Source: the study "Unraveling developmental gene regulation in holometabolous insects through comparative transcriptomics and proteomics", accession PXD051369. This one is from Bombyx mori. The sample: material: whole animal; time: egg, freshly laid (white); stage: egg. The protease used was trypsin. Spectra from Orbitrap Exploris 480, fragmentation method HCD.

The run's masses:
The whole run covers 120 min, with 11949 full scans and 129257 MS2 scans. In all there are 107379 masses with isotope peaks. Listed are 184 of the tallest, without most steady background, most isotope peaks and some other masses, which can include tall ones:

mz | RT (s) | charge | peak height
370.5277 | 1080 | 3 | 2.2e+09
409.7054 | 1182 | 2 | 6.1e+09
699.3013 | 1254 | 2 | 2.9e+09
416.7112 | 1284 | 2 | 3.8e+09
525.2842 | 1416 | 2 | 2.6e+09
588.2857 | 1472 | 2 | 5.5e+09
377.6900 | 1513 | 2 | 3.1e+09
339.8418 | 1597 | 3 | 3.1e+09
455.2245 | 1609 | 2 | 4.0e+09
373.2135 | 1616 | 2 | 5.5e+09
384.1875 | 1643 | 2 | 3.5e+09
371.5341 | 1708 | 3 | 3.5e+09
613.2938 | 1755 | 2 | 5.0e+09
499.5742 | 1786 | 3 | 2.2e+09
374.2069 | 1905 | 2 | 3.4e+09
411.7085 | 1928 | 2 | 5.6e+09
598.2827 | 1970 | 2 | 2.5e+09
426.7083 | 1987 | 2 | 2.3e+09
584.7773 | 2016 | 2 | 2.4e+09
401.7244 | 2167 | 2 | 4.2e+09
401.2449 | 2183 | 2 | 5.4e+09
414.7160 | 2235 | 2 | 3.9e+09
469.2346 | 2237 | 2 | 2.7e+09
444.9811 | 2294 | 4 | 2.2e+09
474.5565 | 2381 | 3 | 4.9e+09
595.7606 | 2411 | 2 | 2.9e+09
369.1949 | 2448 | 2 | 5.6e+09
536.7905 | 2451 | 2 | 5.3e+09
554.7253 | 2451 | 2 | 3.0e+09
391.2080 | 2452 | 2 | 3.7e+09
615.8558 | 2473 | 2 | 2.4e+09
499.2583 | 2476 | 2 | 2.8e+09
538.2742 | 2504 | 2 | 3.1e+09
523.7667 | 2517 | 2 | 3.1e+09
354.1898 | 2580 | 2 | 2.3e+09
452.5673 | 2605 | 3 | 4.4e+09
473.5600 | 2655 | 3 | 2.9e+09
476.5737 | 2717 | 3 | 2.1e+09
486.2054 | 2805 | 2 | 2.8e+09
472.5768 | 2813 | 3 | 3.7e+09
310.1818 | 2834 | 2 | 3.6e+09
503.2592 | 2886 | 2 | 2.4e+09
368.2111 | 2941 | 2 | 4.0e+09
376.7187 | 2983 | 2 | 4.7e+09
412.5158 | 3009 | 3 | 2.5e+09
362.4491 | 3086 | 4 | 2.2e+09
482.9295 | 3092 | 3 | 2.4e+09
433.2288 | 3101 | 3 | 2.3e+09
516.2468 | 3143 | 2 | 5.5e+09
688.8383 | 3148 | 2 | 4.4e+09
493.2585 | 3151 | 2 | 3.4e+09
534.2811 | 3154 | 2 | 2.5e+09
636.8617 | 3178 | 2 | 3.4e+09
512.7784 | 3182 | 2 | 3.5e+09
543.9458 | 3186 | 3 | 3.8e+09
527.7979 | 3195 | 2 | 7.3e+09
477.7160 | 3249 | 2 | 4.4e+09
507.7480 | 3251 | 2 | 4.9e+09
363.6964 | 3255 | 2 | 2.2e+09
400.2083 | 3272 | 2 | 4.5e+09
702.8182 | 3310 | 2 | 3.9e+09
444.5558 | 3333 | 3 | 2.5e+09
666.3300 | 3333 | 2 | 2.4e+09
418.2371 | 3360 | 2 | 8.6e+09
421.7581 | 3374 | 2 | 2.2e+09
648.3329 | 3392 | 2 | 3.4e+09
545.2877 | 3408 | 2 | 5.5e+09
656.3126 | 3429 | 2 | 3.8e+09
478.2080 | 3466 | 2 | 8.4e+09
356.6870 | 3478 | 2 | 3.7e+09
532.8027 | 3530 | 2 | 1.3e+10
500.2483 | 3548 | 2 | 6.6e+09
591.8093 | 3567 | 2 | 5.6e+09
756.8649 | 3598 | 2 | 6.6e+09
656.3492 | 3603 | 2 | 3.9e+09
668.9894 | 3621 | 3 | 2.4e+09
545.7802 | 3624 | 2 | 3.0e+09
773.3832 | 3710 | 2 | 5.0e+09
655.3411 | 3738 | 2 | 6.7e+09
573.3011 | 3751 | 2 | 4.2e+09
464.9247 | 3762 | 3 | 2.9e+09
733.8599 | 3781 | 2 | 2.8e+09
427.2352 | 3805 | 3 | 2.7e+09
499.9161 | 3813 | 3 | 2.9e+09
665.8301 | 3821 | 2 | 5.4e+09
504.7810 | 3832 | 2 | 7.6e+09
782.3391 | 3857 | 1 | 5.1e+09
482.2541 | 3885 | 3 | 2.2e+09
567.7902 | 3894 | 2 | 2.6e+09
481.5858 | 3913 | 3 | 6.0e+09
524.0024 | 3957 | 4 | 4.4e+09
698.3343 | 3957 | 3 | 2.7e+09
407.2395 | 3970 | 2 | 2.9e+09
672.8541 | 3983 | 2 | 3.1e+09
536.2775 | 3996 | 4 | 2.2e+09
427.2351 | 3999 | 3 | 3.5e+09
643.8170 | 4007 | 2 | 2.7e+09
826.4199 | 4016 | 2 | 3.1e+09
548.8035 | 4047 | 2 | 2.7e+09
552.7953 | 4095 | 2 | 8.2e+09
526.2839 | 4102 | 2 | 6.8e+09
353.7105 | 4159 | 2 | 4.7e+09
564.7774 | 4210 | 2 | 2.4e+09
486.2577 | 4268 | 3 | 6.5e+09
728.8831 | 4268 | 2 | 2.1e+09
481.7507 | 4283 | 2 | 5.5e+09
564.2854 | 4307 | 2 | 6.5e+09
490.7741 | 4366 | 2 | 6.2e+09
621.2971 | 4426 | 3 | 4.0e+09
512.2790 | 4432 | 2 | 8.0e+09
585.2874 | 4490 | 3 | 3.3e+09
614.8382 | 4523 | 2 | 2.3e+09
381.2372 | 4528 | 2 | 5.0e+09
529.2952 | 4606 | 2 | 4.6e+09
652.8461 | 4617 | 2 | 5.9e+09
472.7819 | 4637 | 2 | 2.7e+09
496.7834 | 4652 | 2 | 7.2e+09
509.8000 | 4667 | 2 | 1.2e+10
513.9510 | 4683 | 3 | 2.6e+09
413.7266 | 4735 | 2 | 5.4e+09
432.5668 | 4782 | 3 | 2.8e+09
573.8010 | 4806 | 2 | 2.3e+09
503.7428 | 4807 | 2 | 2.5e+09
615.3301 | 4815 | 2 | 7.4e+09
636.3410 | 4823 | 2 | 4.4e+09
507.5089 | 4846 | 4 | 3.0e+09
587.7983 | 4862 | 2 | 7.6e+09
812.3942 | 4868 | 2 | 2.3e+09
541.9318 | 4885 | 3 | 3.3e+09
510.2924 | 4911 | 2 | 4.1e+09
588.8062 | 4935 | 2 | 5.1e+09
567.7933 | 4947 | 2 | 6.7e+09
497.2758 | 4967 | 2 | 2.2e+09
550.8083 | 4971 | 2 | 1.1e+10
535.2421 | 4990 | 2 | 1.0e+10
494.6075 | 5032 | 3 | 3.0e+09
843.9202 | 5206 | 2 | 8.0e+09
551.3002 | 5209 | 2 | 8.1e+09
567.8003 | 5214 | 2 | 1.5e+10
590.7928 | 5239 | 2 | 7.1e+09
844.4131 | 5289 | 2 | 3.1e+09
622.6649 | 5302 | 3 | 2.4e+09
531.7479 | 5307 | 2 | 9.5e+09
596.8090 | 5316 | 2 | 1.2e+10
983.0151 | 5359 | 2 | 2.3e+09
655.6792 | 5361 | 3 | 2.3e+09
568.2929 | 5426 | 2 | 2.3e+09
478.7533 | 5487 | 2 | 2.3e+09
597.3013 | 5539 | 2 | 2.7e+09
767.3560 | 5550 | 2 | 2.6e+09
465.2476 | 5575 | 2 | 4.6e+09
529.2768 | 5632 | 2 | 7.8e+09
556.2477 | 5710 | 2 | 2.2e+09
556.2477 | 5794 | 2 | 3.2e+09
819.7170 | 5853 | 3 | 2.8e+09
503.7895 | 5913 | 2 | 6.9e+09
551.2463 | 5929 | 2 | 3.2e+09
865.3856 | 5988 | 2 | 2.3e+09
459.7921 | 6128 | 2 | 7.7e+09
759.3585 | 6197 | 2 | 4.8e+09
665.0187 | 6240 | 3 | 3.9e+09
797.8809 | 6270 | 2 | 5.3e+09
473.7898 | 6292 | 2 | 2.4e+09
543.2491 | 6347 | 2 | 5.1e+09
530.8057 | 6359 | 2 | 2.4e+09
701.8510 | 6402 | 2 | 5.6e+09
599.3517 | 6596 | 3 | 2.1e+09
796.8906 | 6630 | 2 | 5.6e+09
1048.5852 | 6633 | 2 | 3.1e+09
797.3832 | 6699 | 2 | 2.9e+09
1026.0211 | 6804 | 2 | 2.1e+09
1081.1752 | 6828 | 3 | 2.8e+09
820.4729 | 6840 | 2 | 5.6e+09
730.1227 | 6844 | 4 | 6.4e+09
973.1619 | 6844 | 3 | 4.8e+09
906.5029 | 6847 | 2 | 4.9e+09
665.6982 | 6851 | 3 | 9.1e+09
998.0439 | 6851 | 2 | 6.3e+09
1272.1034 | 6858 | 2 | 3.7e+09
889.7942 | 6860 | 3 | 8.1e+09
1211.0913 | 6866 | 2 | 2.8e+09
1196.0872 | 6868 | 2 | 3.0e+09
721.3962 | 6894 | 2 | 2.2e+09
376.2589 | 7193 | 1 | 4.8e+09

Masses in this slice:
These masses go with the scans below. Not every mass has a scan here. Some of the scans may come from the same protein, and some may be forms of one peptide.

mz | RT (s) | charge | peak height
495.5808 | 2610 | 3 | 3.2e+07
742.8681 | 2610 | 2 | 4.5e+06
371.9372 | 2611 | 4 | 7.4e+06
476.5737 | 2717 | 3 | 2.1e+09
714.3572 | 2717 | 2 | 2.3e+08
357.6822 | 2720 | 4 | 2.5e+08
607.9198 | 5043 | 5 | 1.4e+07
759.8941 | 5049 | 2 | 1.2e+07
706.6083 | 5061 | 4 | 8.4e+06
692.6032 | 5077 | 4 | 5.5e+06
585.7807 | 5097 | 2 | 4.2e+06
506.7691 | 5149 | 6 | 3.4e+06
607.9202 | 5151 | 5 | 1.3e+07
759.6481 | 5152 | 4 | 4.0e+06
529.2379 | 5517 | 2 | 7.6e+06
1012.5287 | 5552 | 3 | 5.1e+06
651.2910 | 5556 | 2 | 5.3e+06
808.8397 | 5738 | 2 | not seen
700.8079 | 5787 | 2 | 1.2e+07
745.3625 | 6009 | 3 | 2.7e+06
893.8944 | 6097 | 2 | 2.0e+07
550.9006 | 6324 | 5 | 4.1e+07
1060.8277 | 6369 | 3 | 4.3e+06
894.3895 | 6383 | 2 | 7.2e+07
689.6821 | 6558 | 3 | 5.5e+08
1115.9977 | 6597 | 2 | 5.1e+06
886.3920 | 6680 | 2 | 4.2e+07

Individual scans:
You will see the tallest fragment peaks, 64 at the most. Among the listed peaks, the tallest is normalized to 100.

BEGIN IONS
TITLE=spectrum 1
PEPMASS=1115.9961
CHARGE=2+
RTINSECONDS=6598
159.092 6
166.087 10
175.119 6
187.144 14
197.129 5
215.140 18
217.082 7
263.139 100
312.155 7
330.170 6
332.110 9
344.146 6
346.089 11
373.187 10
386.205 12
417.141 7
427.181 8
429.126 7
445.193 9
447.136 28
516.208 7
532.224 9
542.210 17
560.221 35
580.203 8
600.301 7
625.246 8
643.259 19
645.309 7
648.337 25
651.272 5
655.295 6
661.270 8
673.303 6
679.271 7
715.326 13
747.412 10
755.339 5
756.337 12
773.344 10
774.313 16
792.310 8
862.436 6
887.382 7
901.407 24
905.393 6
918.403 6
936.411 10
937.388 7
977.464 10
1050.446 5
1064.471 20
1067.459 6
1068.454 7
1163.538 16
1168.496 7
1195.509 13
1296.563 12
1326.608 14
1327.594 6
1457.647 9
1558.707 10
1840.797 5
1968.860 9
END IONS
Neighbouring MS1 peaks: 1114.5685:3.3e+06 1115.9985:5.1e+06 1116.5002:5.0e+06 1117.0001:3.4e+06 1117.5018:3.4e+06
Top hit: ITDDDLTMYWDDVKEQPF, probability 99%
From: Vitellogenin (VG, Q27309)
Annotated peaks: 166.087 -> y1, 263.139 -> y2, 648.337 -> y5, 747.412 -> y6, 862.436 -> y7, 977.464 -> y8, 1163.538 -> y9, 1326.608 -> y10, 1457.647 -> y11, 1558.707 -> y12, 215.140 -> b2, 330.170 -> b3, 445.193 -> b4, 560.221 -> b5, 673.303 -> b6, 905.393 -> b8, 1068.454 -> b9, 1840.797 -> b15, 1968.860 -> b16, 373.187 -> y3-H2O, 197.129 -> b2-H2O, 312.155 -> b3-H2O, 427.181 -> b4-H2O, 542.210 -> b5-H2O, 655.295 -> b6-H2O, 756.337 -> b7-H2O, 887.382 -> b8-H2O, 1050.446 -> b9-H2O, 187.144 -> a2, 532.224 -> a5, 645.309 -> a6, 217.082 -> int(TD), 332.110 -> int(TDD), 344.146 -> int(DDL), 346.089 -> int(DDD), 386.205 -> int(KEQ), 417.141 -> int(WDD), 447.136 -> int(TDDD), 516.208 -> int(WDDV), 580.203 -> int(YWDD), 159.092 -> W immonium

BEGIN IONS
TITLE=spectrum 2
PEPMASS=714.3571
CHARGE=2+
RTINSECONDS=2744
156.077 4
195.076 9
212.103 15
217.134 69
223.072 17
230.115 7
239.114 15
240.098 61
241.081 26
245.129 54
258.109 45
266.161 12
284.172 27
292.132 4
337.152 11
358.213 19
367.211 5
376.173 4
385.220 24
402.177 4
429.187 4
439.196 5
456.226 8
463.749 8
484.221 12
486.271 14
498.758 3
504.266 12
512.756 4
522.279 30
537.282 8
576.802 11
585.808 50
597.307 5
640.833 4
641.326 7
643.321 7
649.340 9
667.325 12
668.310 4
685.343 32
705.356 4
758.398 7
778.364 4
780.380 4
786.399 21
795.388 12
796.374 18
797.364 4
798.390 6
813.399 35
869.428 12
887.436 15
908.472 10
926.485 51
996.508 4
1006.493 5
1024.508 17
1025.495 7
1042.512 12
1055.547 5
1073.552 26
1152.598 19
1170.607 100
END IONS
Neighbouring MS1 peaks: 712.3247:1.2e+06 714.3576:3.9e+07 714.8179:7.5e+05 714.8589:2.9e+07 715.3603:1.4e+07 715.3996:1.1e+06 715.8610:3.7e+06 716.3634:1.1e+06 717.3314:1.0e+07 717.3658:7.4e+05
Top hit: EQPFLQYHTHK, probability 99%
From: Vitellogenin (VG, Q27309)
Annotated peaks: 284.172 -> y2, 385.220 -> y3, 522.279 -> y4, 685.343 -> y5, 813.399 -> y6, 926.485 -> y7, 463.749 -> y7²⁺, 1073.552 -> y8, 537.282 -> y8²⁺, 1170.607 -> y9, 585.808 -> y9²⁺, 258.109 -> b2, 266.161 -> y2-H2O, 367.211 -> y3-H2O, 504.266 -> y4-H2O, 668.310 -> y5-NH3, 795.388 -> y6-H2O, 796.374 -> y6-NH3, 908.472 -> y7-H2O, 1055.547 -> y8-H2O, 1152.598 -> y9-H2O, 576.802 -> y9-H2O²⁺, 640.833 -> y10-H2O²⁺, 641.326 -> y10-NH3²⁺, 240.098 -> b2-H2O, 241.081 -> b2-NH3, 337.152 -> b3-H2O, 484.221 -> b4-H2O, 597.307 -> b5-H2O, 230.115 -> a2, 705.356 -> precursor-H2O²⁺, 217.134 -> int(PF-CO), 239.114 -> int(HT), 245.129 -> int(PF), 292.132 -> int(QY), 358.213 -> int(PFL), 376.173 -> int(HTH), 402.177 -> int(YHT), 429.187 -> int(QYH), 486.271 -> int(QPFL), 649.340 -> int(PFLQY), 786.399 -> int(PFLQYH)

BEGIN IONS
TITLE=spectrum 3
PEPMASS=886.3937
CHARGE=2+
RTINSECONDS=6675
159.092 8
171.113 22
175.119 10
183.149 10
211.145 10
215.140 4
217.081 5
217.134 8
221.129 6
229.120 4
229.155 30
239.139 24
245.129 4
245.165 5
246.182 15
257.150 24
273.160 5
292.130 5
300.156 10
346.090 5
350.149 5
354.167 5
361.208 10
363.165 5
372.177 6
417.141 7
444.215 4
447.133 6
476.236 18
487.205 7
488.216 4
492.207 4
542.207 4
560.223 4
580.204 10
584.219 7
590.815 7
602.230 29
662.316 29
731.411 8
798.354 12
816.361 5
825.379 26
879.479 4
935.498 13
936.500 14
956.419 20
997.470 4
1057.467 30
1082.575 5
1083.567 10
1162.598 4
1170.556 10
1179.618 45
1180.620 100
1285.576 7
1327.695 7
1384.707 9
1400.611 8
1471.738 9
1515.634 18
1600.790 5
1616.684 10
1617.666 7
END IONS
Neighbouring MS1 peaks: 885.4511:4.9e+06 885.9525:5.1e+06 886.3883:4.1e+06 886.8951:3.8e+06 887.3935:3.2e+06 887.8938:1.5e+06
Top hit: (+42.01)-ITDDDLTMYWDDVK, probability 85%
From: Vitellogenin (VG, Q27309)
Annotated peaks: 246.182 -> y2, 361.208 -> y3, 476.236 -> y4, 662.316 -> y5, 825.379 -> y6, 956.419 -> y7, 1057.467 -> y8, 1170.556 -> y9, 1285.576 -> y10, 1400.611 -> y11, 1515.634 -> y12, 1616.684 -> y13, 257.150 -> b2, 372.177 -> b3, 487.205 -> b4, 602.230 -> b5, 816.361 -> b7, 239.139 -> b2-H2O, 354.167 -> b3-H2O, 584.219 -> b5-H2O, 798.354 -> b7-H2O, 229.155 -> a2, 215.140 -> int(LT), 217.081 -> int(TD), 229.120 -> int(DL), 346.090 -> int(DDD), 350.149 -> int(YW), 417.141 -> int(WDD), 580.204 -> int(YWDD), 159.092 -> W immonium

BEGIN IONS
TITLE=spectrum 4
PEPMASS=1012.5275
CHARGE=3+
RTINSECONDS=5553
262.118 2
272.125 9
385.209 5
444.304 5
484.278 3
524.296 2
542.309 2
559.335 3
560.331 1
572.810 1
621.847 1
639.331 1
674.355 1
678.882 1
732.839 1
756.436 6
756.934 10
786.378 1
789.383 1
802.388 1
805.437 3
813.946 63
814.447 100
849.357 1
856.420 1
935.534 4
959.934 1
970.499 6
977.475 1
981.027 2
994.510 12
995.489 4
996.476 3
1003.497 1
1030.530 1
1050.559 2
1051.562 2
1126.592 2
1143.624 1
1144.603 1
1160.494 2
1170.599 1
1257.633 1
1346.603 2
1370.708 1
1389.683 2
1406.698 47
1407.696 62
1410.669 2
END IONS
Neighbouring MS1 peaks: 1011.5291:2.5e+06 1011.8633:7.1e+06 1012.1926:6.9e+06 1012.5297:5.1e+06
Top hit: EQPFLQYHTHKDGVLVINIEDDRIR, probability 90%
From: Vitellogenin (VG, Q27309)
Annotated peaks: 444.304 -> y3, 559.335 -> y4, 674.355 -> y5, 1030.530 -> y8, 1143.624 -> y9, 621.847 -> y10²⁺, 756.436 -> y13²⁺, 813.946 -> y14²⁺, 542.309 -> y4-NH3, 786.378 -> y6-NH3, 1126.592 -> y9-NH3, 805.437 -> y14-NH3²⁺, 994.510 -> b17-H2O²⁺, 1051.562 -> b18-H2O²⁺, 272.125 -> int(DGV), 385.209 -> int(DGVL), 756.934 -> y13²⁺ isotope, 814.447 -> y14²⁺ isotope

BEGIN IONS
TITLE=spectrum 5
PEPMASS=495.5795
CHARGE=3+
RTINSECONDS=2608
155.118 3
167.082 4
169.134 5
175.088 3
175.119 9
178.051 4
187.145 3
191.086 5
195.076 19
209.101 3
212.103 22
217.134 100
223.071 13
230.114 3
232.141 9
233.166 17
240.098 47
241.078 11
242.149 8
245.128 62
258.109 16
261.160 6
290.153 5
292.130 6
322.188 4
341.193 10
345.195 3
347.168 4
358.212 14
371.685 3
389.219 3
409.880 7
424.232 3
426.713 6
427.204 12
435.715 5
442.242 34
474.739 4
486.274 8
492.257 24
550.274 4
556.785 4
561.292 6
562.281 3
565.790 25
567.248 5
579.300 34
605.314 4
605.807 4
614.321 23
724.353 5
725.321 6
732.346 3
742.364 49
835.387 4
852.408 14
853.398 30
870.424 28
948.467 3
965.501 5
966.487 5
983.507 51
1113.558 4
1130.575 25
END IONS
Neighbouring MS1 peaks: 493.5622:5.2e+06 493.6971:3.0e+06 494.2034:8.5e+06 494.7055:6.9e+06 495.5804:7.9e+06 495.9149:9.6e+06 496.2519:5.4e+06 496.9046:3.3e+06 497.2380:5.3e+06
Relative to scan 2, the neutral mass is about 57.02 Da heavier. The peaks in common include scan 2's b2. Shifted by that mass: scan 2's y2 to 341.193, y3 to 442.242, y4 to 579.300, y5 to 742.364, y6 to 870.424.
Top hit: EQPFLQYHTH(+57.02)K, probability 65%; alternatively EQPFLQYHTHK(+57.02), probability 5%
From: Vitellogenin (VG, Q27309), if the peptide is right
Annotated peaks for the leading candidate: 341.193 -> y2, 442.242 -> y3, 579.300 -> y4, 290.153 -> y4²⁺, 742.364 -> y5, 371.685 -> y5²⁺, 870.424 -> y6, 435.715 -> y6²⁺, 983.507 -> y7, 492.257 -> y7²⁺, 1130.575 -> y8, 565.790 -> y8²⁺, 614.321 -> y9²⁺, 409.880 -> y9³⁺, 258.109 -> b2, 424.232 -> y3-H2O, 561.292 -> y4-H2O, 724.353 -> y5-H2O, 852.408 -> y6-H2O, 853.398 -> y6-NH3, 426.713 -> y6-H2O²⁺, 427.204 -> y6-NH3²⁺, 965.501 -> y7-H2O, 966.487 -> y7-NH3, 1113.558 -> y8-NH3, 556.785 -> y8-H2O²⁺, 605.314 -> y9-H2O²⁺, 605.807 -> y9-NH3²⁺, 240.098 -> b2-H2O, 230.114 -> a2, 217.134 -> int(PF-CO), 233.166 -> int(FL-CO), 242.149 -> int(LQ), 245.128 -> int(PF), 261.160 -> int(FL), 292.130 -> int(QY), 358.212 -> int(PFL), 389.219 -> int(FLQ), 486.274 -> int(QPFL)

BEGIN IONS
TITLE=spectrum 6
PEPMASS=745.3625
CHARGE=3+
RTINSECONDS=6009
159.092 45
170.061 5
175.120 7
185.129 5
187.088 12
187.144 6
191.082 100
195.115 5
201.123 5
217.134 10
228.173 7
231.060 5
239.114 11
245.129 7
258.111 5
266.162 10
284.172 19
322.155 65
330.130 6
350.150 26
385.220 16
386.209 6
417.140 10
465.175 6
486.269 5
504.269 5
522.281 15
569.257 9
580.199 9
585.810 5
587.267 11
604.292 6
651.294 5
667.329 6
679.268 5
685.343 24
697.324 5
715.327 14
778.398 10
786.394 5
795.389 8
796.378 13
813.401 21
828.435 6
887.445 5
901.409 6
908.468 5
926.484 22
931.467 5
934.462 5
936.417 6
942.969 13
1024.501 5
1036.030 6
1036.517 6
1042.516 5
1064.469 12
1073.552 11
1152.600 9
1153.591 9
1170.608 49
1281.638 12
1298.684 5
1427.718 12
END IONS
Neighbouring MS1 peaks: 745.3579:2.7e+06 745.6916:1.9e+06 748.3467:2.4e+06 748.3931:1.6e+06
Against scan 2, the neutral mass is about 806.37 Da heavier. The peaks in common include that scan's y3, y4, y5, y6, y7, y8, y9 and y9²⁺. Shifted by that mass: scan 2's b2 to 1064.469 (b8 here).
Top hit: YWDDVKEQPFLQYHTHK, probability 98%
From: Vitellogenin (VG, Q27309)
Annotated peaks: 284.172 -> y2, 385.220 -> y3, 522.281 -> y4, 685.343 -> y5, 813.401 -> y6, 926.484 -> y7, 1073.552 -> y8, 1170.608 -> y9, 585.810 -> y9²⁺, 1298.684 -> y10, 1427.718 -> y11, 778.398 -> y12²⁺, 942.969 -> y15²⁺, 350.150 -> b2, 465.175 -> b3, 580.199 -> b4, 679.268 -> b5, 936.417 -> b7, 1064.469 -> b8, 266.162 -> y2-H2O, 504.269 -> y4-H2O, 667.329 -> y5-H2O, 795.389 -> y6-H2O, 796.378 -> y6-NH3, 908.468 -> y7-H2O, 1152.600 -> y9-H2O, 1153.591 -> y9-NH3, 1281.638 -> y10-NH3, 934.462 -> y15-NH3²⁺, 322.155 -> a2, 217.134 -> int(PF-CO), 228.173 -> int(VK), 231.060 -> int(DD), 239.114 -> int(HT), 245.129 -> int(PF), 258.111 -> int(EQ), 330.130 -> int(DDV), 417.140 -> int(WDD), 486.269 -> int(QPFL), 786.394 -> int(PFLQYH), 159.092 -> W immonium

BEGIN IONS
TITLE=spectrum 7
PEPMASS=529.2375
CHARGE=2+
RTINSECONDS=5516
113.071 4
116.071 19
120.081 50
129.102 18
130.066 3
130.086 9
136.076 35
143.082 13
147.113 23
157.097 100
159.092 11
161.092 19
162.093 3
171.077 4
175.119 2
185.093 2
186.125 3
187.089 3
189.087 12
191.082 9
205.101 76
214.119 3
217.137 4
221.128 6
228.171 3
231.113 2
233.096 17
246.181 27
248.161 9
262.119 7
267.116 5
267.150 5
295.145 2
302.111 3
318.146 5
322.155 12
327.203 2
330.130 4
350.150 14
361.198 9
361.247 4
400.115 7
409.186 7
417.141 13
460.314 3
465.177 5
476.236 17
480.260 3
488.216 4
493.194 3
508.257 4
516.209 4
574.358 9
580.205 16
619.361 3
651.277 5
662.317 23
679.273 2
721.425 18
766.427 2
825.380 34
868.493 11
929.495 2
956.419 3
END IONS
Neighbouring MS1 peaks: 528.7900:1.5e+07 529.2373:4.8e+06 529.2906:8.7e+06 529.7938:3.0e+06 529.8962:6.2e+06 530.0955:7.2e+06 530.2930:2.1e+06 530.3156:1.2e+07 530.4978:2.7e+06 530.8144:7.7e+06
Compared with scan 3, the neutral mass is about 714.31 Da lighter. The peaks in common include scan 3's y2, y4, y5, y6 and y7.
Top hit: TMYWDDVK, probability 99%
From: Vitellogenin (VG, Q27309)
Annotated peaks: 147.113 -> y1, 246.181 -> y2, 476.236 -> y4, 662.317 -> y5, 825.380 -> y6, 956.419 -> y7, 233.096 -> b2, 129.102 -> y1-H2O, 130.086 -> y1-NH3, 228.171 -> y2-H2O, 205.101 -> a2, 330.130 -> int(DDV), 417.141 -> int(WDD), 465.177 -> int(YWD), 516.209 -> int(WDDV), 580.205 -> int(YWDD), 136.076 -> Y immonium, 159.092 -> W immonium

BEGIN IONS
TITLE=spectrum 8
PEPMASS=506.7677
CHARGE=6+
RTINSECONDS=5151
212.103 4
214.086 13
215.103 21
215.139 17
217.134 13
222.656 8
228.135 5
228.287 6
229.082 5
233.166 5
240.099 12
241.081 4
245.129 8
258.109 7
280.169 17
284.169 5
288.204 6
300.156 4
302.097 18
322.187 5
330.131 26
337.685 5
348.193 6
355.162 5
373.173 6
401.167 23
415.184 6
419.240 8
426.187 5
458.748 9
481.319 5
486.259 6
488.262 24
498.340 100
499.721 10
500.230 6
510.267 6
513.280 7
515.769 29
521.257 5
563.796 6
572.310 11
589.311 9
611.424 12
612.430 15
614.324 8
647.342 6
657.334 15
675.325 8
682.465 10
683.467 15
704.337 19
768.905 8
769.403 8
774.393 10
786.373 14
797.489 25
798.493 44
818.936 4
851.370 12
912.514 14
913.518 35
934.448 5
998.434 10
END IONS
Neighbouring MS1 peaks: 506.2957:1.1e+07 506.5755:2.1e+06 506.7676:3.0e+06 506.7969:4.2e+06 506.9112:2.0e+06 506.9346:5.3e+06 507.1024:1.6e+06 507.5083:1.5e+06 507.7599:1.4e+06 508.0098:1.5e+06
Top hit: EQPFLQYHTHKDGVLVINIEDDRIR, probability 90%
From: Vitellogenin (VG, Q27309)
Annotated peaks: 288.204 -> y2, 222.656 -> y3²⁺, 280.169 -> y4²⁺, 337.685 -> y5²⁺, 458.748 -> y7²⁺, 515.769 -> y8²⁺, 572.310 -> y9²⁺, 258.109 -> b2, 355.162 -> b3, 657.334 -> y5-NH3, 786.373 -> y6-NH3, 563.796 -> y9-NH3²⁺, 240.099 -> b2-H2O, 241.081 -> b2-NH3
Looks chimeric with: VDDAIPILR (2+, m/z 506.30): 215.103 -> b2, 330.131 -> b3, 401.167 -> b4, 498.340 -> y4, 611.424 -> y5, 682.465 -> y6, 797.489 -> y7, 912.514 -> y8

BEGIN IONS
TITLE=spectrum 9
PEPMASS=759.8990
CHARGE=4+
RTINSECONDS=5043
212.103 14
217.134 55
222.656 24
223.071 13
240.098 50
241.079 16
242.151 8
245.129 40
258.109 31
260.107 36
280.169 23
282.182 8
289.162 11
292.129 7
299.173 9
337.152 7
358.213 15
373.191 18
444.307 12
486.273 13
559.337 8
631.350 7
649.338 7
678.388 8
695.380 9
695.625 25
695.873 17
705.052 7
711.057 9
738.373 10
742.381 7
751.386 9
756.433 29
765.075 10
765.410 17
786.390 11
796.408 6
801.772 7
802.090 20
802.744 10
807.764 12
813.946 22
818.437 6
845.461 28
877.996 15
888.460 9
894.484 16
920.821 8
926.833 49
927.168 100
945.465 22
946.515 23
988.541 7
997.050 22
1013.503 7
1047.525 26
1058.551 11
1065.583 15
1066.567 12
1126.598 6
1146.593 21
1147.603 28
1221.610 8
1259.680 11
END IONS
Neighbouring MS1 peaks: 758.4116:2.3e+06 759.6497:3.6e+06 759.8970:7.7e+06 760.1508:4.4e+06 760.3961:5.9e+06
Top hit: EQPFLQYHTHKDGVLVINIEDDRIR isolated at M+1, probability 98%
From: Vitellogenin (VG, Q27309)
Annotated peaks: 444.307 -> y3, 222.656 -> y3²⁺, 559.337 -> y4, 280.169 -> y4²⁺, 678.388 -> y11²⁺, 756.433 -> y13²⁺, 813.946 -> y14²⁺, 877.996 -> y15²⁺, 946.515 -> y16²⁺, 631.350 -> y16³⁺, 997.050 -> y17²⁺, 1065.583 -> y18²⁺, 765.075 -> y19³⁺, 807.764 -> y20³⁺, 845.461 -> y21³⁺, 894.484 -> y22³⁺, 926.833 -> y23³⁺, 695.380 -> y23⁴⁺, 258.109 -> b2, 786.390 -> y6-NH3, 1013.503 -> y8-NH3, 1126.598 -> y9-NH3, 988.541 -> y17-NH3²⁺, 240.098 -> b2-H2O, 241.079 -> b2-NH3, 337.152 -> b3-H2O, 888.460 -> b15-H2O²⁺, 217.134 -> int(PF-CO), 242.151 -> int(LQ), 245.129 -> int(PF), 292.129 -> int(QY), 358.213 -> int(PFL), 373.191 -> int(QPF), 486.273 -> int(QPFL), 649.338 -> int(PFLQY), 695.625 -> y23⁴⁺ isotope, 695.873 -> y23⁴⁺ 2nd isotope, 765.410 -> y19³⁺ isotope, 927.168 -> y23³⁺ isotope

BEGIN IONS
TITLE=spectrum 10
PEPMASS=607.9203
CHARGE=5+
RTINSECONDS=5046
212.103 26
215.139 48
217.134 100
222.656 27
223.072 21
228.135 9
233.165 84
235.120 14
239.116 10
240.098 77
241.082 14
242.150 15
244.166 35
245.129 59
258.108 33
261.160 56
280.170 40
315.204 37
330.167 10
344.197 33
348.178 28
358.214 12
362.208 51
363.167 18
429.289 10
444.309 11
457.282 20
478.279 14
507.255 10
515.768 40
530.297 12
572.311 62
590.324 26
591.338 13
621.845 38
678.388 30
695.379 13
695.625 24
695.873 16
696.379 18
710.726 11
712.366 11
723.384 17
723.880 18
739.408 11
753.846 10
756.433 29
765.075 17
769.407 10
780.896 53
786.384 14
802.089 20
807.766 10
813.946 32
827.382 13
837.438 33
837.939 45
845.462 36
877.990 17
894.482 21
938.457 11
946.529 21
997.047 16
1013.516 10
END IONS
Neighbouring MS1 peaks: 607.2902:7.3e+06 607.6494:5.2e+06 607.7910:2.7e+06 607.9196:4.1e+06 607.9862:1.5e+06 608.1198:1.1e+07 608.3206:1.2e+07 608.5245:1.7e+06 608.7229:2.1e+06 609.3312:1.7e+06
The same neutral mass as scan 8, at another charge, but 2 min earlier. The peaks in common include scan 8's b2, y3²⁺, y4²⁺, y8²⁺ and y9²⁺.
Top hit: EQPFLQYHTHKDGVLVINIEDDRIR, probability 99%
From: Vitellogenin (VG, Q27309)
Annotated peaks: 444.309 -> y3, 222.656 -> y3²⁺, 280.170 -> y4²⁺, 515.768 -> y8²⁺, 572.311 -> y9²⁺, 621.845 -> y10²⁺, 678.388 -> y11²⁺, 756.433 -> y13²⁺, 813.946 -> y14²⁺, 877.990 -> y15²⁺, 946.529 -> y16²⁺, 997.047 -> y17²⁺, 710.726 -> y18³⁺, 765.075 -> y19³⁺, 807.766 -> y20³⁺, 845.462 -> y21³⁺, 894.482 -> y22³⁺, 258.108 -> b2, 507.255 -> y8-NH3²⁺, 240.098 -> b2-H2O, 241.082 -> b2-NH3, 358.214 -> int(PFL)

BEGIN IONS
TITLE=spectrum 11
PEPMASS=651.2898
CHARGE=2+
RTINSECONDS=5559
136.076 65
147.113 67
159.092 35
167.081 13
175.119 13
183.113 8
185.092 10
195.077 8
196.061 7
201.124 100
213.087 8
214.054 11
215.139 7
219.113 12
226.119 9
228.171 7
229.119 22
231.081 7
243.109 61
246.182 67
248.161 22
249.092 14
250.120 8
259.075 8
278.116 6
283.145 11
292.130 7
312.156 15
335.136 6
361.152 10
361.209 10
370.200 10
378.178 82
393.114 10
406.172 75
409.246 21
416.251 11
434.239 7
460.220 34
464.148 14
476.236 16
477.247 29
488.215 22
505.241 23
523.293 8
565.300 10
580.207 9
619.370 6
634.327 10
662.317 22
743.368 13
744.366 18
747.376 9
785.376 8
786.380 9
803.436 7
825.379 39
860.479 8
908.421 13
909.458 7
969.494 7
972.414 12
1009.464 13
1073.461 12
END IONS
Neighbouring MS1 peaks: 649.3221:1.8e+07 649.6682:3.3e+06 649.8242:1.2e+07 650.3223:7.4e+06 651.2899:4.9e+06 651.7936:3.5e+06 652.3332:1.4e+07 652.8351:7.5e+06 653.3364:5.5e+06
Compared with scan 7, the neutral mass is about 244.10 Da heavier. The peaks in common include that scan's y1, y2, y4, y5 and y6.
Top hit: DLTM(+15.99)YWDDVK, probability 99%
From: Vitellogenin (VG, Q27309)
Annotated peaks: 147.113 -> y1, 246.182 -> y2, 361.209 -> y3, 476.236 -> y4, 662.317 -> y5, 825.379 -> y6, 972.414 -> y7, 1073.461 -> y8, 229.119 -> b2, 228.171 -> y2-H2O, 908.421 -> y7-CH4SO, 1009.464 -> y8-CH4SO, 312.156 -> b3-H2O, 201.124 -> a2, 580.207 -> int(YWDD), 136.076 -> Y immonium, 159.092 -> W immonium

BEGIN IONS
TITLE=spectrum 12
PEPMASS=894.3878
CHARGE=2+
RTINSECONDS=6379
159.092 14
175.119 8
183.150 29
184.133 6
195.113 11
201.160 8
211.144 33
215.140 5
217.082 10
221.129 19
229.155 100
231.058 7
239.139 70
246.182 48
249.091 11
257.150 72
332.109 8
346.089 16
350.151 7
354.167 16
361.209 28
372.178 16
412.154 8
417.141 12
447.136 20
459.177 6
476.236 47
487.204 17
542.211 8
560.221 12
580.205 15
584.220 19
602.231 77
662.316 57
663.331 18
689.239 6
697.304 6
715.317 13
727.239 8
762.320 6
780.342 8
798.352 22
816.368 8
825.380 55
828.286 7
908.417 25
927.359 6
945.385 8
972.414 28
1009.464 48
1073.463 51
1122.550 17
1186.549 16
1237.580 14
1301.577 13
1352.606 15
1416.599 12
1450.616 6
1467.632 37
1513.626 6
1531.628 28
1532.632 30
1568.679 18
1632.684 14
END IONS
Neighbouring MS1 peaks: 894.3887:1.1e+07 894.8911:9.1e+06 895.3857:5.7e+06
Compared with scan 3, this peptide measures about 15.99 Da heavier. The peaks in common include that scan's b4, b5, b7, y2, y3, y4, y5 and y6. Moved by the same mass: that scan's y7 to 972.414, y8 to 1073.463, y9 to 1186.549, y10 to 1301.577, y11 to 1416.599.
Top hit: (+42.01)-ITDDDLTM(+15.99)YWDDVK, probability 85%
From: Vitellogenin (VG, Q27309)
Annotated peaks: 246.182 -> y2, 361.209 -> y3, 476.236 -> y4, 662.316 -> y5, 825.380 -> y6, 972.414 -> y7, 1073.463 -> y8, 1186.549 -> y9, 1301.577 -> y10, 1416.599 -> y11, 1531.628 -> y12, 1632.684 -> y13, 257.150 -> b2, 372.178 -> b3, 487.204 -> b4, 602.231 -> b5, 715.317 -> b6, 816.368 -> b7, 908.417 -> y7-CH4SO, 1009.464 -> y8-CH4SO, 1122.550 -> y9-CH4SO, 1237.580 -> y10-CH4SO, 1352.606 -> y11-CH4SO, 1467.632 -> y12-CH4SO, 1513.626 -> y12-H2O, 1568.679 -> y13-CH4SO, 239.139 -> b2-H2O, 354.167 -> b3-H2O, 584.220 -> b5-H2O, 697.304 -> b6-H2O, 798.352 -> b7-H2O, 945.385 -> b8-H2O, 229.155 -> a2, 215.140 -> int(LT), 217.082 -> int(TD), 249.091 -> int(TM(+15.99)), 332.109 -> int(TDD), 346.089 -> int(DDD), 350.151 -> int(YW), 412.154 -> int(TM(+15.99)Y), 417.141 -> int(WDD), 447.136 -> int(TDDD), 580.205 -> int(YWDD), 159.092 -> W immonium, 1532.632 -> y12 isotope

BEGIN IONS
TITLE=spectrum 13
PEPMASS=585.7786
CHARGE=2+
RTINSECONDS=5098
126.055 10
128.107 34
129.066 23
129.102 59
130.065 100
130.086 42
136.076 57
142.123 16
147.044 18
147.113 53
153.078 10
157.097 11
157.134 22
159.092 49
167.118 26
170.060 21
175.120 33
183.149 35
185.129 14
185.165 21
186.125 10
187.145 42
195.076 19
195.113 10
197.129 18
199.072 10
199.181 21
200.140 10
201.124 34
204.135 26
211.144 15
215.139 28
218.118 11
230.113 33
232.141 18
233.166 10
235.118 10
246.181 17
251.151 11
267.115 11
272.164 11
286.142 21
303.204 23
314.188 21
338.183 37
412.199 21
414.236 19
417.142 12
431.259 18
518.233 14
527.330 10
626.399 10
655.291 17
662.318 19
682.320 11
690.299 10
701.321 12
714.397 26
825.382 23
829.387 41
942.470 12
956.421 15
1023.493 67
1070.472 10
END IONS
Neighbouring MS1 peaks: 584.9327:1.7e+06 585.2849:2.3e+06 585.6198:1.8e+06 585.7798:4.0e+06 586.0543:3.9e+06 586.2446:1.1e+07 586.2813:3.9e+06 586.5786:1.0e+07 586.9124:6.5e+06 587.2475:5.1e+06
Compared with scan 7, the neutral mass is about 113.08 Da heavier. Shared peaks include that scan's y1, y2, y5, y6 and y7.
Top hit: LTMYWDDVK, probability 99%
From: Vitellogenin (VG, Q27309)
Annotated peaks: 147.113 -> y1, 246.181 -> y2, 662.318 -> y5, 825.382 -> y6, 956.421 -> y7, 215.139 -> b2, 129.102 -> y1-H2O, 130.086 -> y1-NH3, 197.129 -> b2-H2O, 187.145 -> a2, 417.142 -> int(WDD), 136.076 -> Y immonium, 159.092 -> W immonium

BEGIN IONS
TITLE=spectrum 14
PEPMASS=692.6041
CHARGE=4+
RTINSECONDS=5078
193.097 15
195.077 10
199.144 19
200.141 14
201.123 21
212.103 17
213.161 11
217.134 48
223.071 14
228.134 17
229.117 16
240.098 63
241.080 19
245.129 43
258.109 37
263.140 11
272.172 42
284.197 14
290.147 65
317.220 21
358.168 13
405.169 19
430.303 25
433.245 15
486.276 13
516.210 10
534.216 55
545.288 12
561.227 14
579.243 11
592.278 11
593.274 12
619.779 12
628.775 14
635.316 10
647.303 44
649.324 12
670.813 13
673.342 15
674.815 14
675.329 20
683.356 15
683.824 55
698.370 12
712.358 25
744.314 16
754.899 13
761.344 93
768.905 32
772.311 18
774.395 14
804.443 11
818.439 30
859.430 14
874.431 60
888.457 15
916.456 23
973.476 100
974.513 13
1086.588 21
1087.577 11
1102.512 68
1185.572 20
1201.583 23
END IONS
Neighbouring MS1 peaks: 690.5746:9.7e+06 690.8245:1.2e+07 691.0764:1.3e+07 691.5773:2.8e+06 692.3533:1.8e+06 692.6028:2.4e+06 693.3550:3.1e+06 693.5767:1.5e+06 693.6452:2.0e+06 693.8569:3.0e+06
Top hit: EQPFLQYHTHKDGVLVINIEDDR isolated at M+1, probability 90%
From: Vitellogenin (VG, Q27309)
Annotated peaks: 290.147 -> y2, 405.169 -> y3, 534.216 -> y4, 647.303 -> y5, 761.344 -> y6, 874.431 -> y7, 1086.588 -> y9, 258.109 -> b2, 516.210 -> y4-H2O, 744.314 -> y6-NH3, 240.098 -> b2-H2O, 241.080 -> b2-NH3, 888.457 -> b15-H2O²⁺, 486.276 -> int(QPFL)

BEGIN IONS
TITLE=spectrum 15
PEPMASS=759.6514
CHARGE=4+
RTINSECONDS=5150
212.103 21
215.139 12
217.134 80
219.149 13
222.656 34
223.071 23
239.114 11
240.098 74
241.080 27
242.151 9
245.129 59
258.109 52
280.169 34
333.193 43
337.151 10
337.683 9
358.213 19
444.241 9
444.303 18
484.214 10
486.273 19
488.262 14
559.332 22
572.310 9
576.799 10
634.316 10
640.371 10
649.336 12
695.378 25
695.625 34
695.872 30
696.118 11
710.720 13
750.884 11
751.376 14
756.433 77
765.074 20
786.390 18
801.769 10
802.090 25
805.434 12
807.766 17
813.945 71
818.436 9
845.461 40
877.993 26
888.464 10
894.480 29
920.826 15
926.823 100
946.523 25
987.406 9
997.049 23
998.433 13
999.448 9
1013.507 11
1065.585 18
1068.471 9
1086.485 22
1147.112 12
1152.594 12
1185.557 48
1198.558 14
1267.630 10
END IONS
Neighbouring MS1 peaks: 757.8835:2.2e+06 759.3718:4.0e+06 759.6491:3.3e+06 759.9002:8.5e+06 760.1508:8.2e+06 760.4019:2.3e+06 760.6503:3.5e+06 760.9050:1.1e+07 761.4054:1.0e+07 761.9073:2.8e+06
The same neutral mass as scan 10, at another charge, but 2 min later. The peaks in common include that scan's y15²⁺, y16²⁺, y17²⁺, y18³⁺, y19³⁺, y20³⁺, y21³⁺ and y22³⁺.
Top hit: EQPFLQYHTHKDGVLVINIEDDRIR, probability 99%
From: Vitellogenin (VG, Q27309)
Annotated peaks: 444.303 -> y3, 222.656 -> y3²⁺, 559.332 -> y4, 280.169 -> y4²⁺, 337.683 -> y5²⁺, 572.310 -> y9²⁺, 756.433 -> y13²⁺, 813.945 -> y14²⁺, 877.993 -> y15²⁺, 946.523 -> y16²⁺, 997.049 -> y17²⁺, 1065.585 -> y18²⁺, 710.720 -> y18³⁺, 1147.112 -> y19²⁺, 765.074 -> y19³⁺, 807.766 -> y20³⁺, 845.461 -> y21³⁺, 894.480 -> y22³⁺, 926.823 -> y23³⁺, 695.378 -> y23⁴⁺, 258.109 -> b2, 1013.507 -> y8-NH3, 805.434 -> y14-NH3²⁺, 240.098 -> b2-H2O, 241.080 -> b2-NH3, 337.151 -> b3-H2O, 217.134 -> int(PF-CO), 239.114 -> int(HT), 242.151 -> int(LQ), 245.129 -> int(PF), 358.213 -> int(PFL), 486.273 -> int(QPFL), 649.336 -> int(PFLQY), 786.390 -> int(PFLQYH), 695.625 -> y23⁴⁺ isotope, 695.872 -> y23⁴⁺ 2nd isotope, 696.118 -> y23⁴⁺ 3rd isotope

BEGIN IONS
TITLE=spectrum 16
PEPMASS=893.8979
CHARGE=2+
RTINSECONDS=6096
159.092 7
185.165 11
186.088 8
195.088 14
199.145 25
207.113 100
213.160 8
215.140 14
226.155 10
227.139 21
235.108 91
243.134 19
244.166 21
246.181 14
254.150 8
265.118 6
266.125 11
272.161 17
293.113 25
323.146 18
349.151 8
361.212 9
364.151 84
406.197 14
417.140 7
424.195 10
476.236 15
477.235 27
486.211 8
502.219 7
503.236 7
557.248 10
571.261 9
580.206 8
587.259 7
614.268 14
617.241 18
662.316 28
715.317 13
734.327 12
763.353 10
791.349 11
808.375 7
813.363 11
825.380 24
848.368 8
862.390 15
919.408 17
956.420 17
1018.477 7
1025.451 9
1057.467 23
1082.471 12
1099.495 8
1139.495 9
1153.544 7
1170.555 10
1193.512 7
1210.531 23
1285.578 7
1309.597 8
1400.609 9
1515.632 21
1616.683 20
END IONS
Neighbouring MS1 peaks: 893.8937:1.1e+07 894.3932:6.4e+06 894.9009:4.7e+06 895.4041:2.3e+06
Against scan 3, this peptide measures about 15.01 Da heavier. The peaks in common include scan 3's y6, y7, y8, y9, y10, y11, y12 and y13. Moved by the same mass: that scan's b2 to 272.161, b4 to 502.219, b5 to 617.241.
Top hit: (+57.02)-ITDDDLTMYWDDVK, probability 85%
From: Vitellogenin (VG, Q27309)
Annotated peaks: 246.181 -> y2, 361.212 -> y3, 476.236 -> y4, 662.316 -> y5, 825.380 -> y6, 956.420 -> y7, 1057.467 -> y8, 1170.555 -> y9, 1285.578 -> y10, 1400.609 -> y11, 1515.632 -> y12, 1616.683 -> y13, 272.161 -> b2, 502.219 -> b4, 617.241 -> b5, 254.150 -> b2-H2O, 813.363 -> b7-H2O, 244.166 -> a2, 417.140 -> int(WDD), 580.206 -> int(YWDD), 159.092 -> W immonium

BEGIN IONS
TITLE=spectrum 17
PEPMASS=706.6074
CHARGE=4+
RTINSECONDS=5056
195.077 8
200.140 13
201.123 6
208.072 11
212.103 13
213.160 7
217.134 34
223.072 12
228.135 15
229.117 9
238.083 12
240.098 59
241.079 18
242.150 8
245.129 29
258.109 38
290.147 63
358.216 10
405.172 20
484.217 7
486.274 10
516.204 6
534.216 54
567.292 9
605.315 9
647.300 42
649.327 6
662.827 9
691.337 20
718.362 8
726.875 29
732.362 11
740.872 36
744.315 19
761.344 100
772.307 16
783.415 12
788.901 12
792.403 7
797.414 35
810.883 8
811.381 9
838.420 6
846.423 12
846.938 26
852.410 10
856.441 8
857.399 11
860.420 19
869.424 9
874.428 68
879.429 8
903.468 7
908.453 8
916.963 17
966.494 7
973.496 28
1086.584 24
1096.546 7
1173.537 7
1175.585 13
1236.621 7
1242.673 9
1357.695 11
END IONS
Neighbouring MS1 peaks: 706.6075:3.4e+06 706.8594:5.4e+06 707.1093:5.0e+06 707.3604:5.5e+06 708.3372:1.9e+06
Top hit: EQPFLQYHTHK(+57.02)DGVLVINIEDDR, probability 30%; alternatively EQPFLQYHTH(+57.02)KDGVLVINIEDDR, probability 20%; alternatively EQPFLQYH(+57.02)THKDGVLVINIEDDR, probability 20%
From: Vitellogenin (VG, Q27309), if the peptide is right
Annotated peaks for the leading candidate: 290.147 -> y2, 405.172 -> y3, 534.216 -> y4, 647.300 -> y5, 761.344 -> y6, 874.428 -> y7, 973.496 -> y8, 1086.584 -> y9, 1242.673 -> y11, 1357.695 -> y12, 258.109 -> b2, 869.424 -> b14²⁺, 516.204 -> y4-H2O, 744.315 -> y6-NH3, 857.399 -> y7-NH3, 1096.546 -> y18-NH3²⁺, 240.098 -> b2-H2O, 241.079 -> b2-NH3, 484.217 -> b4-H2O, 810.883 -> b13-H2O²⁺, 811.381 -> b13-NH3²⁺, 860.420 -> b14-H2O²⁺, 916.963 -> b15-H2O²⁺, 966.494 -> b16-H2O²⁺, 200.140 -> int(IN-CO), 213.160 -> int(VL), 217.134 -> int(PF-CO), 228.135 -> int(IN), 242.150 -> int(LQ), 245.129 -> int(PF), 358.216 -> int(PFL), 486.274 -> int(QPFL)

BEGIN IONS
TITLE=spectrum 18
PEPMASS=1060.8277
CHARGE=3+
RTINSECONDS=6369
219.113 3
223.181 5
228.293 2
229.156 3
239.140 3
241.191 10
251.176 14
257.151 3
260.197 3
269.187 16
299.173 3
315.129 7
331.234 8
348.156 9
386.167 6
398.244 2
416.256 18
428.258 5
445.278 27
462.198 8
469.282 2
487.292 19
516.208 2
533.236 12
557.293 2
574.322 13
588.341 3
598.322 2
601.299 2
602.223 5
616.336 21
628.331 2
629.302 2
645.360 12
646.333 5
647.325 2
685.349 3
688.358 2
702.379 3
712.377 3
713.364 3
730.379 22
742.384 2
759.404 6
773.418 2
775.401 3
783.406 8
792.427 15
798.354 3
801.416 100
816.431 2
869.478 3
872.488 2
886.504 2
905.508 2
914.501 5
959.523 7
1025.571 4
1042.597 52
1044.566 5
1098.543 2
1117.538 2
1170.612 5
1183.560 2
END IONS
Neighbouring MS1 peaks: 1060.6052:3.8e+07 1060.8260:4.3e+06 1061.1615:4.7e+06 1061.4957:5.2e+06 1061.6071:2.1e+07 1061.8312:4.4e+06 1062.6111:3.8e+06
Top hit: (+42.01)-ITDDDLTMYWDDVKEQPFLQYHTHK, probability 35%
From: Vitellogenin (VG, Q27309), if the peptide is right
Annotated peaks: 685.349 -> y5, 1170.612 -> y9, 1117.538 -> y17²⁺, 257.151 -> b2, 602.223 -> b5, 239.140 -> b2-H2O, 798.354 -> b7-H2O, 229.156 -> a2

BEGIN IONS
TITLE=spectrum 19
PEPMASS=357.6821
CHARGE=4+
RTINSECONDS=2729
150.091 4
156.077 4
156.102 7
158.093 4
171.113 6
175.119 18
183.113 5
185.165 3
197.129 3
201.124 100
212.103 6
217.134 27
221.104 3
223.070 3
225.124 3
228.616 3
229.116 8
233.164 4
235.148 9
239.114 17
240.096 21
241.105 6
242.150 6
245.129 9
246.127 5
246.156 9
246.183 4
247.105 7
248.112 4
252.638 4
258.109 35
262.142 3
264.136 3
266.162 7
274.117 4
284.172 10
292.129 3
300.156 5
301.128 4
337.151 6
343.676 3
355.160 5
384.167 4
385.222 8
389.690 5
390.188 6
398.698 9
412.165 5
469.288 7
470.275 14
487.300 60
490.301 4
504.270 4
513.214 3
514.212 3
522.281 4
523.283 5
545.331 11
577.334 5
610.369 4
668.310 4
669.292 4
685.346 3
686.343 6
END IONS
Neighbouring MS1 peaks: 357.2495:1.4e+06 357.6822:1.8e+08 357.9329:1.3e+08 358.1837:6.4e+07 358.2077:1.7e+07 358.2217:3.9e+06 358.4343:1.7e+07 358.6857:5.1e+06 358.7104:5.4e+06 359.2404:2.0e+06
The same neutral mass as scan 2, at another charge and at about the same time. Recurring here: scan 2's b2, y2, y3, y4 and y5.
Top hit: EQPFLQYHTHK, probability 99%
From: Vitellogenin (VG, Q27309)
Annotated peaks: 284.172 -> y2, 385.222 -> y3, 522.281 -> y4, 685.346 -> y5, 229.116 -> y5³⁺, 258.109 -> b2, 355.160 -> b3, 266.162 -> y2-H2O, 504.270 -> y4-H2O, 252.638 -> y4-H2O²⁺, 668.310 -> y5-NH3, 398.698 -> y6-NH3²⁺, 240.096 -> b2-H2O, 337.151 -> b3-H2O

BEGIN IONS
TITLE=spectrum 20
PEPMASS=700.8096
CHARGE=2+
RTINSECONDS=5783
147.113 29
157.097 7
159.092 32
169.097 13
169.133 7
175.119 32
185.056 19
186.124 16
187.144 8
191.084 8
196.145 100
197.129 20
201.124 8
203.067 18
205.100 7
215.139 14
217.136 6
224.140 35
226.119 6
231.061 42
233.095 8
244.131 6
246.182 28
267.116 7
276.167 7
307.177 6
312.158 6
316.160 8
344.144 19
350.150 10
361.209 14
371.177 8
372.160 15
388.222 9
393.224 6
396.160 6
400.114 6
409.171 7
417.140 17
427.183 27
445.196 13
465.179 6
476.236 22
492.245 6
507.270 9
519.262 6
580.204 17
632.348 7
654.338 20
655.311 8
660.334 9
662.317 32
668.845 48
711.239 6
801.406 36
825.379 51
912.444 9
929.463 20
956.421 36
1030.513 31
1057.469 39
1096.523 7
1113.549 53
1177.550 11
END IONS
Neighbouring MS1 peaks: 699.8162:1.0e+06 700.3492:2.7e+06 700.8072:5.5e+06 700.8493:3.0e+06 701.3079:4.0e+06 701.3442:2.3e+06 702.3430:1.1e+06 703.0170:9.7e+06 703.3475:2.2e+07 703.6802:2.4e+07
Relative to scan 13, this peptide measures about 230.06 Da heavier. The peaks in common include scan 13's y1, y2, y5, y6 and y7. Shifted by that mass: scan 13's b2 to 445.196 (b4 here).
Top hit: DDLTMYWDDVK, probability 99%
From: Vitellogenin (VG, Q27309)
Annotated peaks: 147.113 -> y1, 246.182 -> y2, 361.209 -> y3, 476.236 -> y4, 662.317 -> y5, 825.379 -> y6, 956.421 -> y7, 1057.469 -> y8, 231.061 -> b2, 344.144 -> b3, 445.196 -> b4, 427.183 -> b4-H2O, 203.067 -> a2, 396.160 -> int(TMY), 417.140 -> int(WDD), 465.179 -> int(YWD), 580.204 -> int(YWDD), 159.092 -> W immonium

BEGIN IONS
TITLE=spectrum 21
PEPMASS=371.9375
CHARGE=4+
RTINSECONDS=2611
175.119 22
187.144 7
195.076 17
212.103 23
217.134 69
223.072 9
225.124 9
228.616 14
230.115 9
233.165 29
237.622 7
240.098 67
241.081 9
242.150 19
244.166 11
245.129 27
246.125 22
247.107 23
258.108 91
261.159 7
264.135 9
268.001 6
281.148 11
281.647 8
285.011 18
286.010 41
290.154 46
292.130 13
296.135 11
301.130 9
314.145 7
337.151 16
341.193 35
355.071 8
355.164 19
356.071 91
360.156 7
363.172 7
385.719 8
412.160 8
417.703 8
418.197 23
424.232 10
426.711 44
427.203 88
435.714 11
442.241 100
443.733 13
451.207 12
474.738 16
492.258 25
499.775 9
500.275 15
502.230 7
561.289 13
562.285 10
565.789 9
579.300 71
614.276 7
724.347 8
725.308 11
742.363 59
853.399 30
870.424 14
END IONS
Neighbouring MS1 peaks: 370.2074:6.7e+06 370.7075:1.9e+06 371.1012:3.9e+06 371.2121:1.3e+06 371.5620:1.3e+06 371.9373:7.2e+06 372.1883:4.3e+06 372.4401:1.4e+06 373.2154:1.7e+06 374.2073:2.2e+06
Compared with scan 2, this peptide measures about 57.02 Da heavier. Recurring here: that scan's b2. Shifted by that mass: that scan's y2 to 341.193, y3 to 442.241, y4 to 579.300, y5 to 742.363, y6 to 870.424.
Top hit: EQPFLQYHTH(+57.02)K, probability 65%; alternatively EQPFLQYHTHK(+57.02), probability 10%
From: Vitellogenin (VG, Q27309), if the peptide is right
Annotated peaks for the leading candidate: 341.193 -> y2, 442.241 -> y3, 579.300 -> y4, 290.154 -> y4²⁺, 742.363 -> y5, 870.424 -> y6, 435.714 -> y6²⁺, 492.258 -> y7²⁺, 565.789 -> y8²⁺, 258.108 -> b2, 355.164 -> b3, 502.230 -> b4, 424.232 -> y3-H2O, 561.289 -> y4-H2O, 281.148 -> y4-H2O²⁺, 724.347 -> y5-H2O, 363.172 -> y5-NH3²⁺, 853.399 -> y6-NH3, 426.711 -> y6-H2O²⁺, 427.203 -> y6-NH3²⁺, 240.098 -> b2-H2O, 241.081 -> b2-NH3, 337.151 -> b3-H2O, 230.115 -> a2, 217.134 -> int(PF-CO), 233.165 -> int(FL-CO), 242.150 -> int(LQ), 245.129 -> int(PF), 261.159 -> int(FL), 264.135 -> int(QY-CO), 292.130 -> int(QY), 296.135 -> int(TH(+57.02)), 301.130 -> int(YH)

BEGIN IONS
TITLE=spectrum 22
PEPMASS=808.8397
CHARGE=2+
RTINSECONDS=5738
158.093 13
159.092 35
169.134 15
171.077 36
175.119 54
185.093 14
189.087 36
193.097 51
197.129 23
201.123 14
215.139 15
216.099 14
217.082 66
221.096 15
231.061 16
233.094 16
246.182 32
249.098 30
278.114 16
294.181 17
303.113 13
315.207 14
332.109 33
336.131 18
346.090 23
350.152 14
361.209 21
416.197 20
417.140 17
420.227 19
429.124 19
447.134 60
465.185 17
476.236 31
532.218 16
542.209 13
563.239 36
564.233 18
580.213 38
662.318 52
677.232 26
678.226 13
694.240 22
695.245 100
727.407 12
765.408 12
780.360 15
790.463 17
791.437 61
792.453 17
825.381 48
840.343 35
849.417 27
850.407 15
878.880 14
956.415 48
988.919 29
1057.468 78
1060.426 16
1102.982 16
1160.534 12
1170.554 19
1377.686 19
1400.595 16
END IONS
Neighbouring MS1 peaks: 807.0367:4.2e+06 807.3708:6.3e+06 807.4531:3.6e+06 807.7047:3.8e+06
Relative to scan 16, this peptide measures about 170.12 Da lighter. Shared peaks include that scan's y3, y4, y5, y6, y7, y8, y9 and y11. Moved by the same mass: scan 16's b4 to 332.109 (b3 here), b5 to 447.134 (b4 here).
Top hit: TDDDLTMYWDDVK, probability 99%
From: Vitellogenin (VG, Q27309)
Annotated peaks: 246.182 -> y2, 361.209 -> y3, 476.236 -> y4, 662.318 -> y5, 825.381 -> y6, 956.415 -> y7, 1057.468 -> y8, 1170.554 -> y9, 1400.595 -> y11, 217.082 -> b2, 332.109 -> b3, 447.134 -> b4, 429.124 -> b4-H2O, 542.209 -> b5-H2O, 189.087 -> a2, 346.090 -> int(DDD), 417.140 -> int(WDD), 159.092 -> W immonium

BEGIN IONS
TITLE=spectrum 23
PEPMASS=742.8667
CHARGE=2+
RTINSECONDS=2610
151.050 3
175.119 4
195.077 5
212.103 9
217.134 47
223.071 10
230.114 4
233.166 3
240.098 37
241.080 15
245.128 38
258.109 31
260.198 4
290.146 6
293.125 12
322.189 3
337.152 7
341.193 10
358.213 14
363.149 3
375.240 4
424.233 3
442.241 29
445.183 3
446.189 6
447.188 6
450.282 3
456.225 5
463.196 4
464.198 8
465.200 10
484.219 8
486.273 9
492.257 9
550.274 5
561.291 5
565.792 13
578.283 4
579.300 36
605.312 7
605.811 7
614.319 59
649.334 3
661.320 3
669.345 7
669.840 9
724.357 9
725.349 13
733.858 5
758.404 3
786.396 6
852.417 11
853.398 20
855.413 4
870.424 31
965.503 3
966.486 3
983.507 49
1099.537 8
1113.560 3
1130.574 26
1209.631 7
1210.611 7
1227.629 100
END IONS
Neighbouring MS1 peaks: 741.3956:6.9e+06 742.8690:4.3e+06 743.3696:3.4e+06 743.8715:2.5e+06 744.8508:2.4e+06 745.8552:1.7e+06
Relative to scan 2, the neutral mass is about 57.02 Da heavier. Recurring here: scan 2's b2. Moved by the same mass: scan 2's y2 to 341.193, y3 to 442.241, y4 to 579.300, y6 to 870.424, y7 to 983.507.
Top hit: EQPFLQYHTH(+57.02)K, probability 70%
From: Vitellogenin (VG, Q27309), if the peptide is right
Annotated peaks: 341.193 -> y2, 442.241 -> y3, 579.300 -> y4, 870.424 -> y6, 983.507 -> y7, 492.257 -> y7²⁺, 1130.574 -> y8, 565.792 -> y8²⁺, 1227.629 -> y9, 614.319 -> y9²⁺, 258.109 -> b2, 424.233 -> y3-H2O, 561.291 -> y4-H2O, 724.357 -> y5-H2O, 852.417 -> y6-H2O, 853.398 -> y6-NH3, 965.503 -> y7-H2O, 966.486 -> y7-NH3, 1210.611 -> y9-NH3, 605.312 -> y9-H2O²⁺, 669.345 -> y10-H2O²⁺, 669.840 -> y10-NH3²⁺, 240.098 -> b2-H2O, 241.080 -> b2-NH3, 337.152 -> b3-H2O, 484.219 -> b4-H2O, 230.114 -> a2, 733.858 -> precursor-H2O²⁺, 217.134 -> int(PF-CO), 245.128 -> int(PF), 358.213 -> int(PFL), 486.273 -> int(QPFL), 649.334 -> int(PFLQY), 786.396 -> int(PFLQYH), 605.811 -> y9-H2O²⁺ isotope

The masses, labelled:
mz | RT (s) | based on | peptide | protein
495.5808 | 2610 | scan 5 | EQPFLQYHTH(+57.02)K (uncertain) | VG, if the peptide is right
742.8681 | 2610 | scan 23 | EQPFLQYHTH(+57.02)K (uncertain) | VG, if the peptide is right
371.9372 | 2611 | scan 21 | EQPFLQYHTH(+57.02)K (uncertain) | VG, if the peptide is right
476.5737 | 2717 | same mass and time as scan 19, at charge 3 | EQPFLQYHTHK | VG
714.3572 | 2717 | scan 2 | EQPFLQYHTHK | VG
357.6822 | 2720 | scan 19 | EQPFLQYHTHK | VG
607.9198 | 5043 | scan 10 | EQPFLQYHTHKDGVLVINIEDDRIR | VG
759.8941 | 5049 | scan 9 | EQPFLQYHTHKDGVLVINIEDDRIR isolated at M+1 | VG
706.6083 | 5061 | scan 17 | EQPFLQYHTHK(+57.02)DGVLVINIEDDR (only a guess) | VG, if the peptide is right
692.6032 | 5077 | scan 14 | EQPFLQYHTHKDGVLVINIEDDR isolated at M+1 | VG
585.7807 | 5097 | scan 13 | LTMYWDDVK | VG
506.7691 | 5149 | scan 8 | EQPFLQYHTHKDGVLVINIEDDRIR | VG
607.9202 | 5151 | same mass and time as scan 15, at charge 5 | EQPFLQYHTHKDGVLVINIEDDRIR | VG
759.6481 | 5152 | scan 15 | EQPFLQYHTHKDGVLVINIEDDRIR | VG
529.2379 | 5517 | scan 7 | TMYWDDVK | VG
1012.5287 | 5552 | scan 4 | EQPFLQYHTHKDGVLVINIEDDRIR | VG
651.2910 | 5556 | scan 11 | DLTM(+15.99)YWDDVK | VG
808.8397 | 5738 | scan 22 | TDDDLTMYWDDVK | VG
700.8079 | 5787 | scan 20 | DDLTMYWDDVK | VG
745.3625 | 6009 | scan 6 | YWDDVKEQPFLQYHTHK | VG
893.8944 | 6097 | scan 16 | (+57.02)-ITDDDLTMYWDDVK | VG
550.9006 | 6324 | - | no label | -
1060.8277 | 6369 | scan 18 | (+42.01)-ITDDDLTMYWDDVKEQPFLQYHTHK (only a guess) | VG, if the peptide is right
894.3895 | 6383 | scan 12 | (+42.01)-ITDDDLTM(+15.99)YWDDVK | VG
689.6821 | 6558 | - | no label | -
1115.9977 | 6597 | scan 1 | ITDDDLTMYWDDVKEQPF | VG
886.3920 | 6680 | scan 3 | (+42.01)-ITDDDLTMYWDDVK | VG

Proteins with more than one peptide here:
- Scans 1, 2, 3, 4, 6, 7, 8, 9, 10, 11, 12, 13, 14, 15, 16, 19, 20 and 22: 11 peptides of Vitellogenin (VG, Q27309). These scans cover residues 1541-1579 of its 1782 residues. Scans 5, 17, 18, 21 and 23 may belong here too.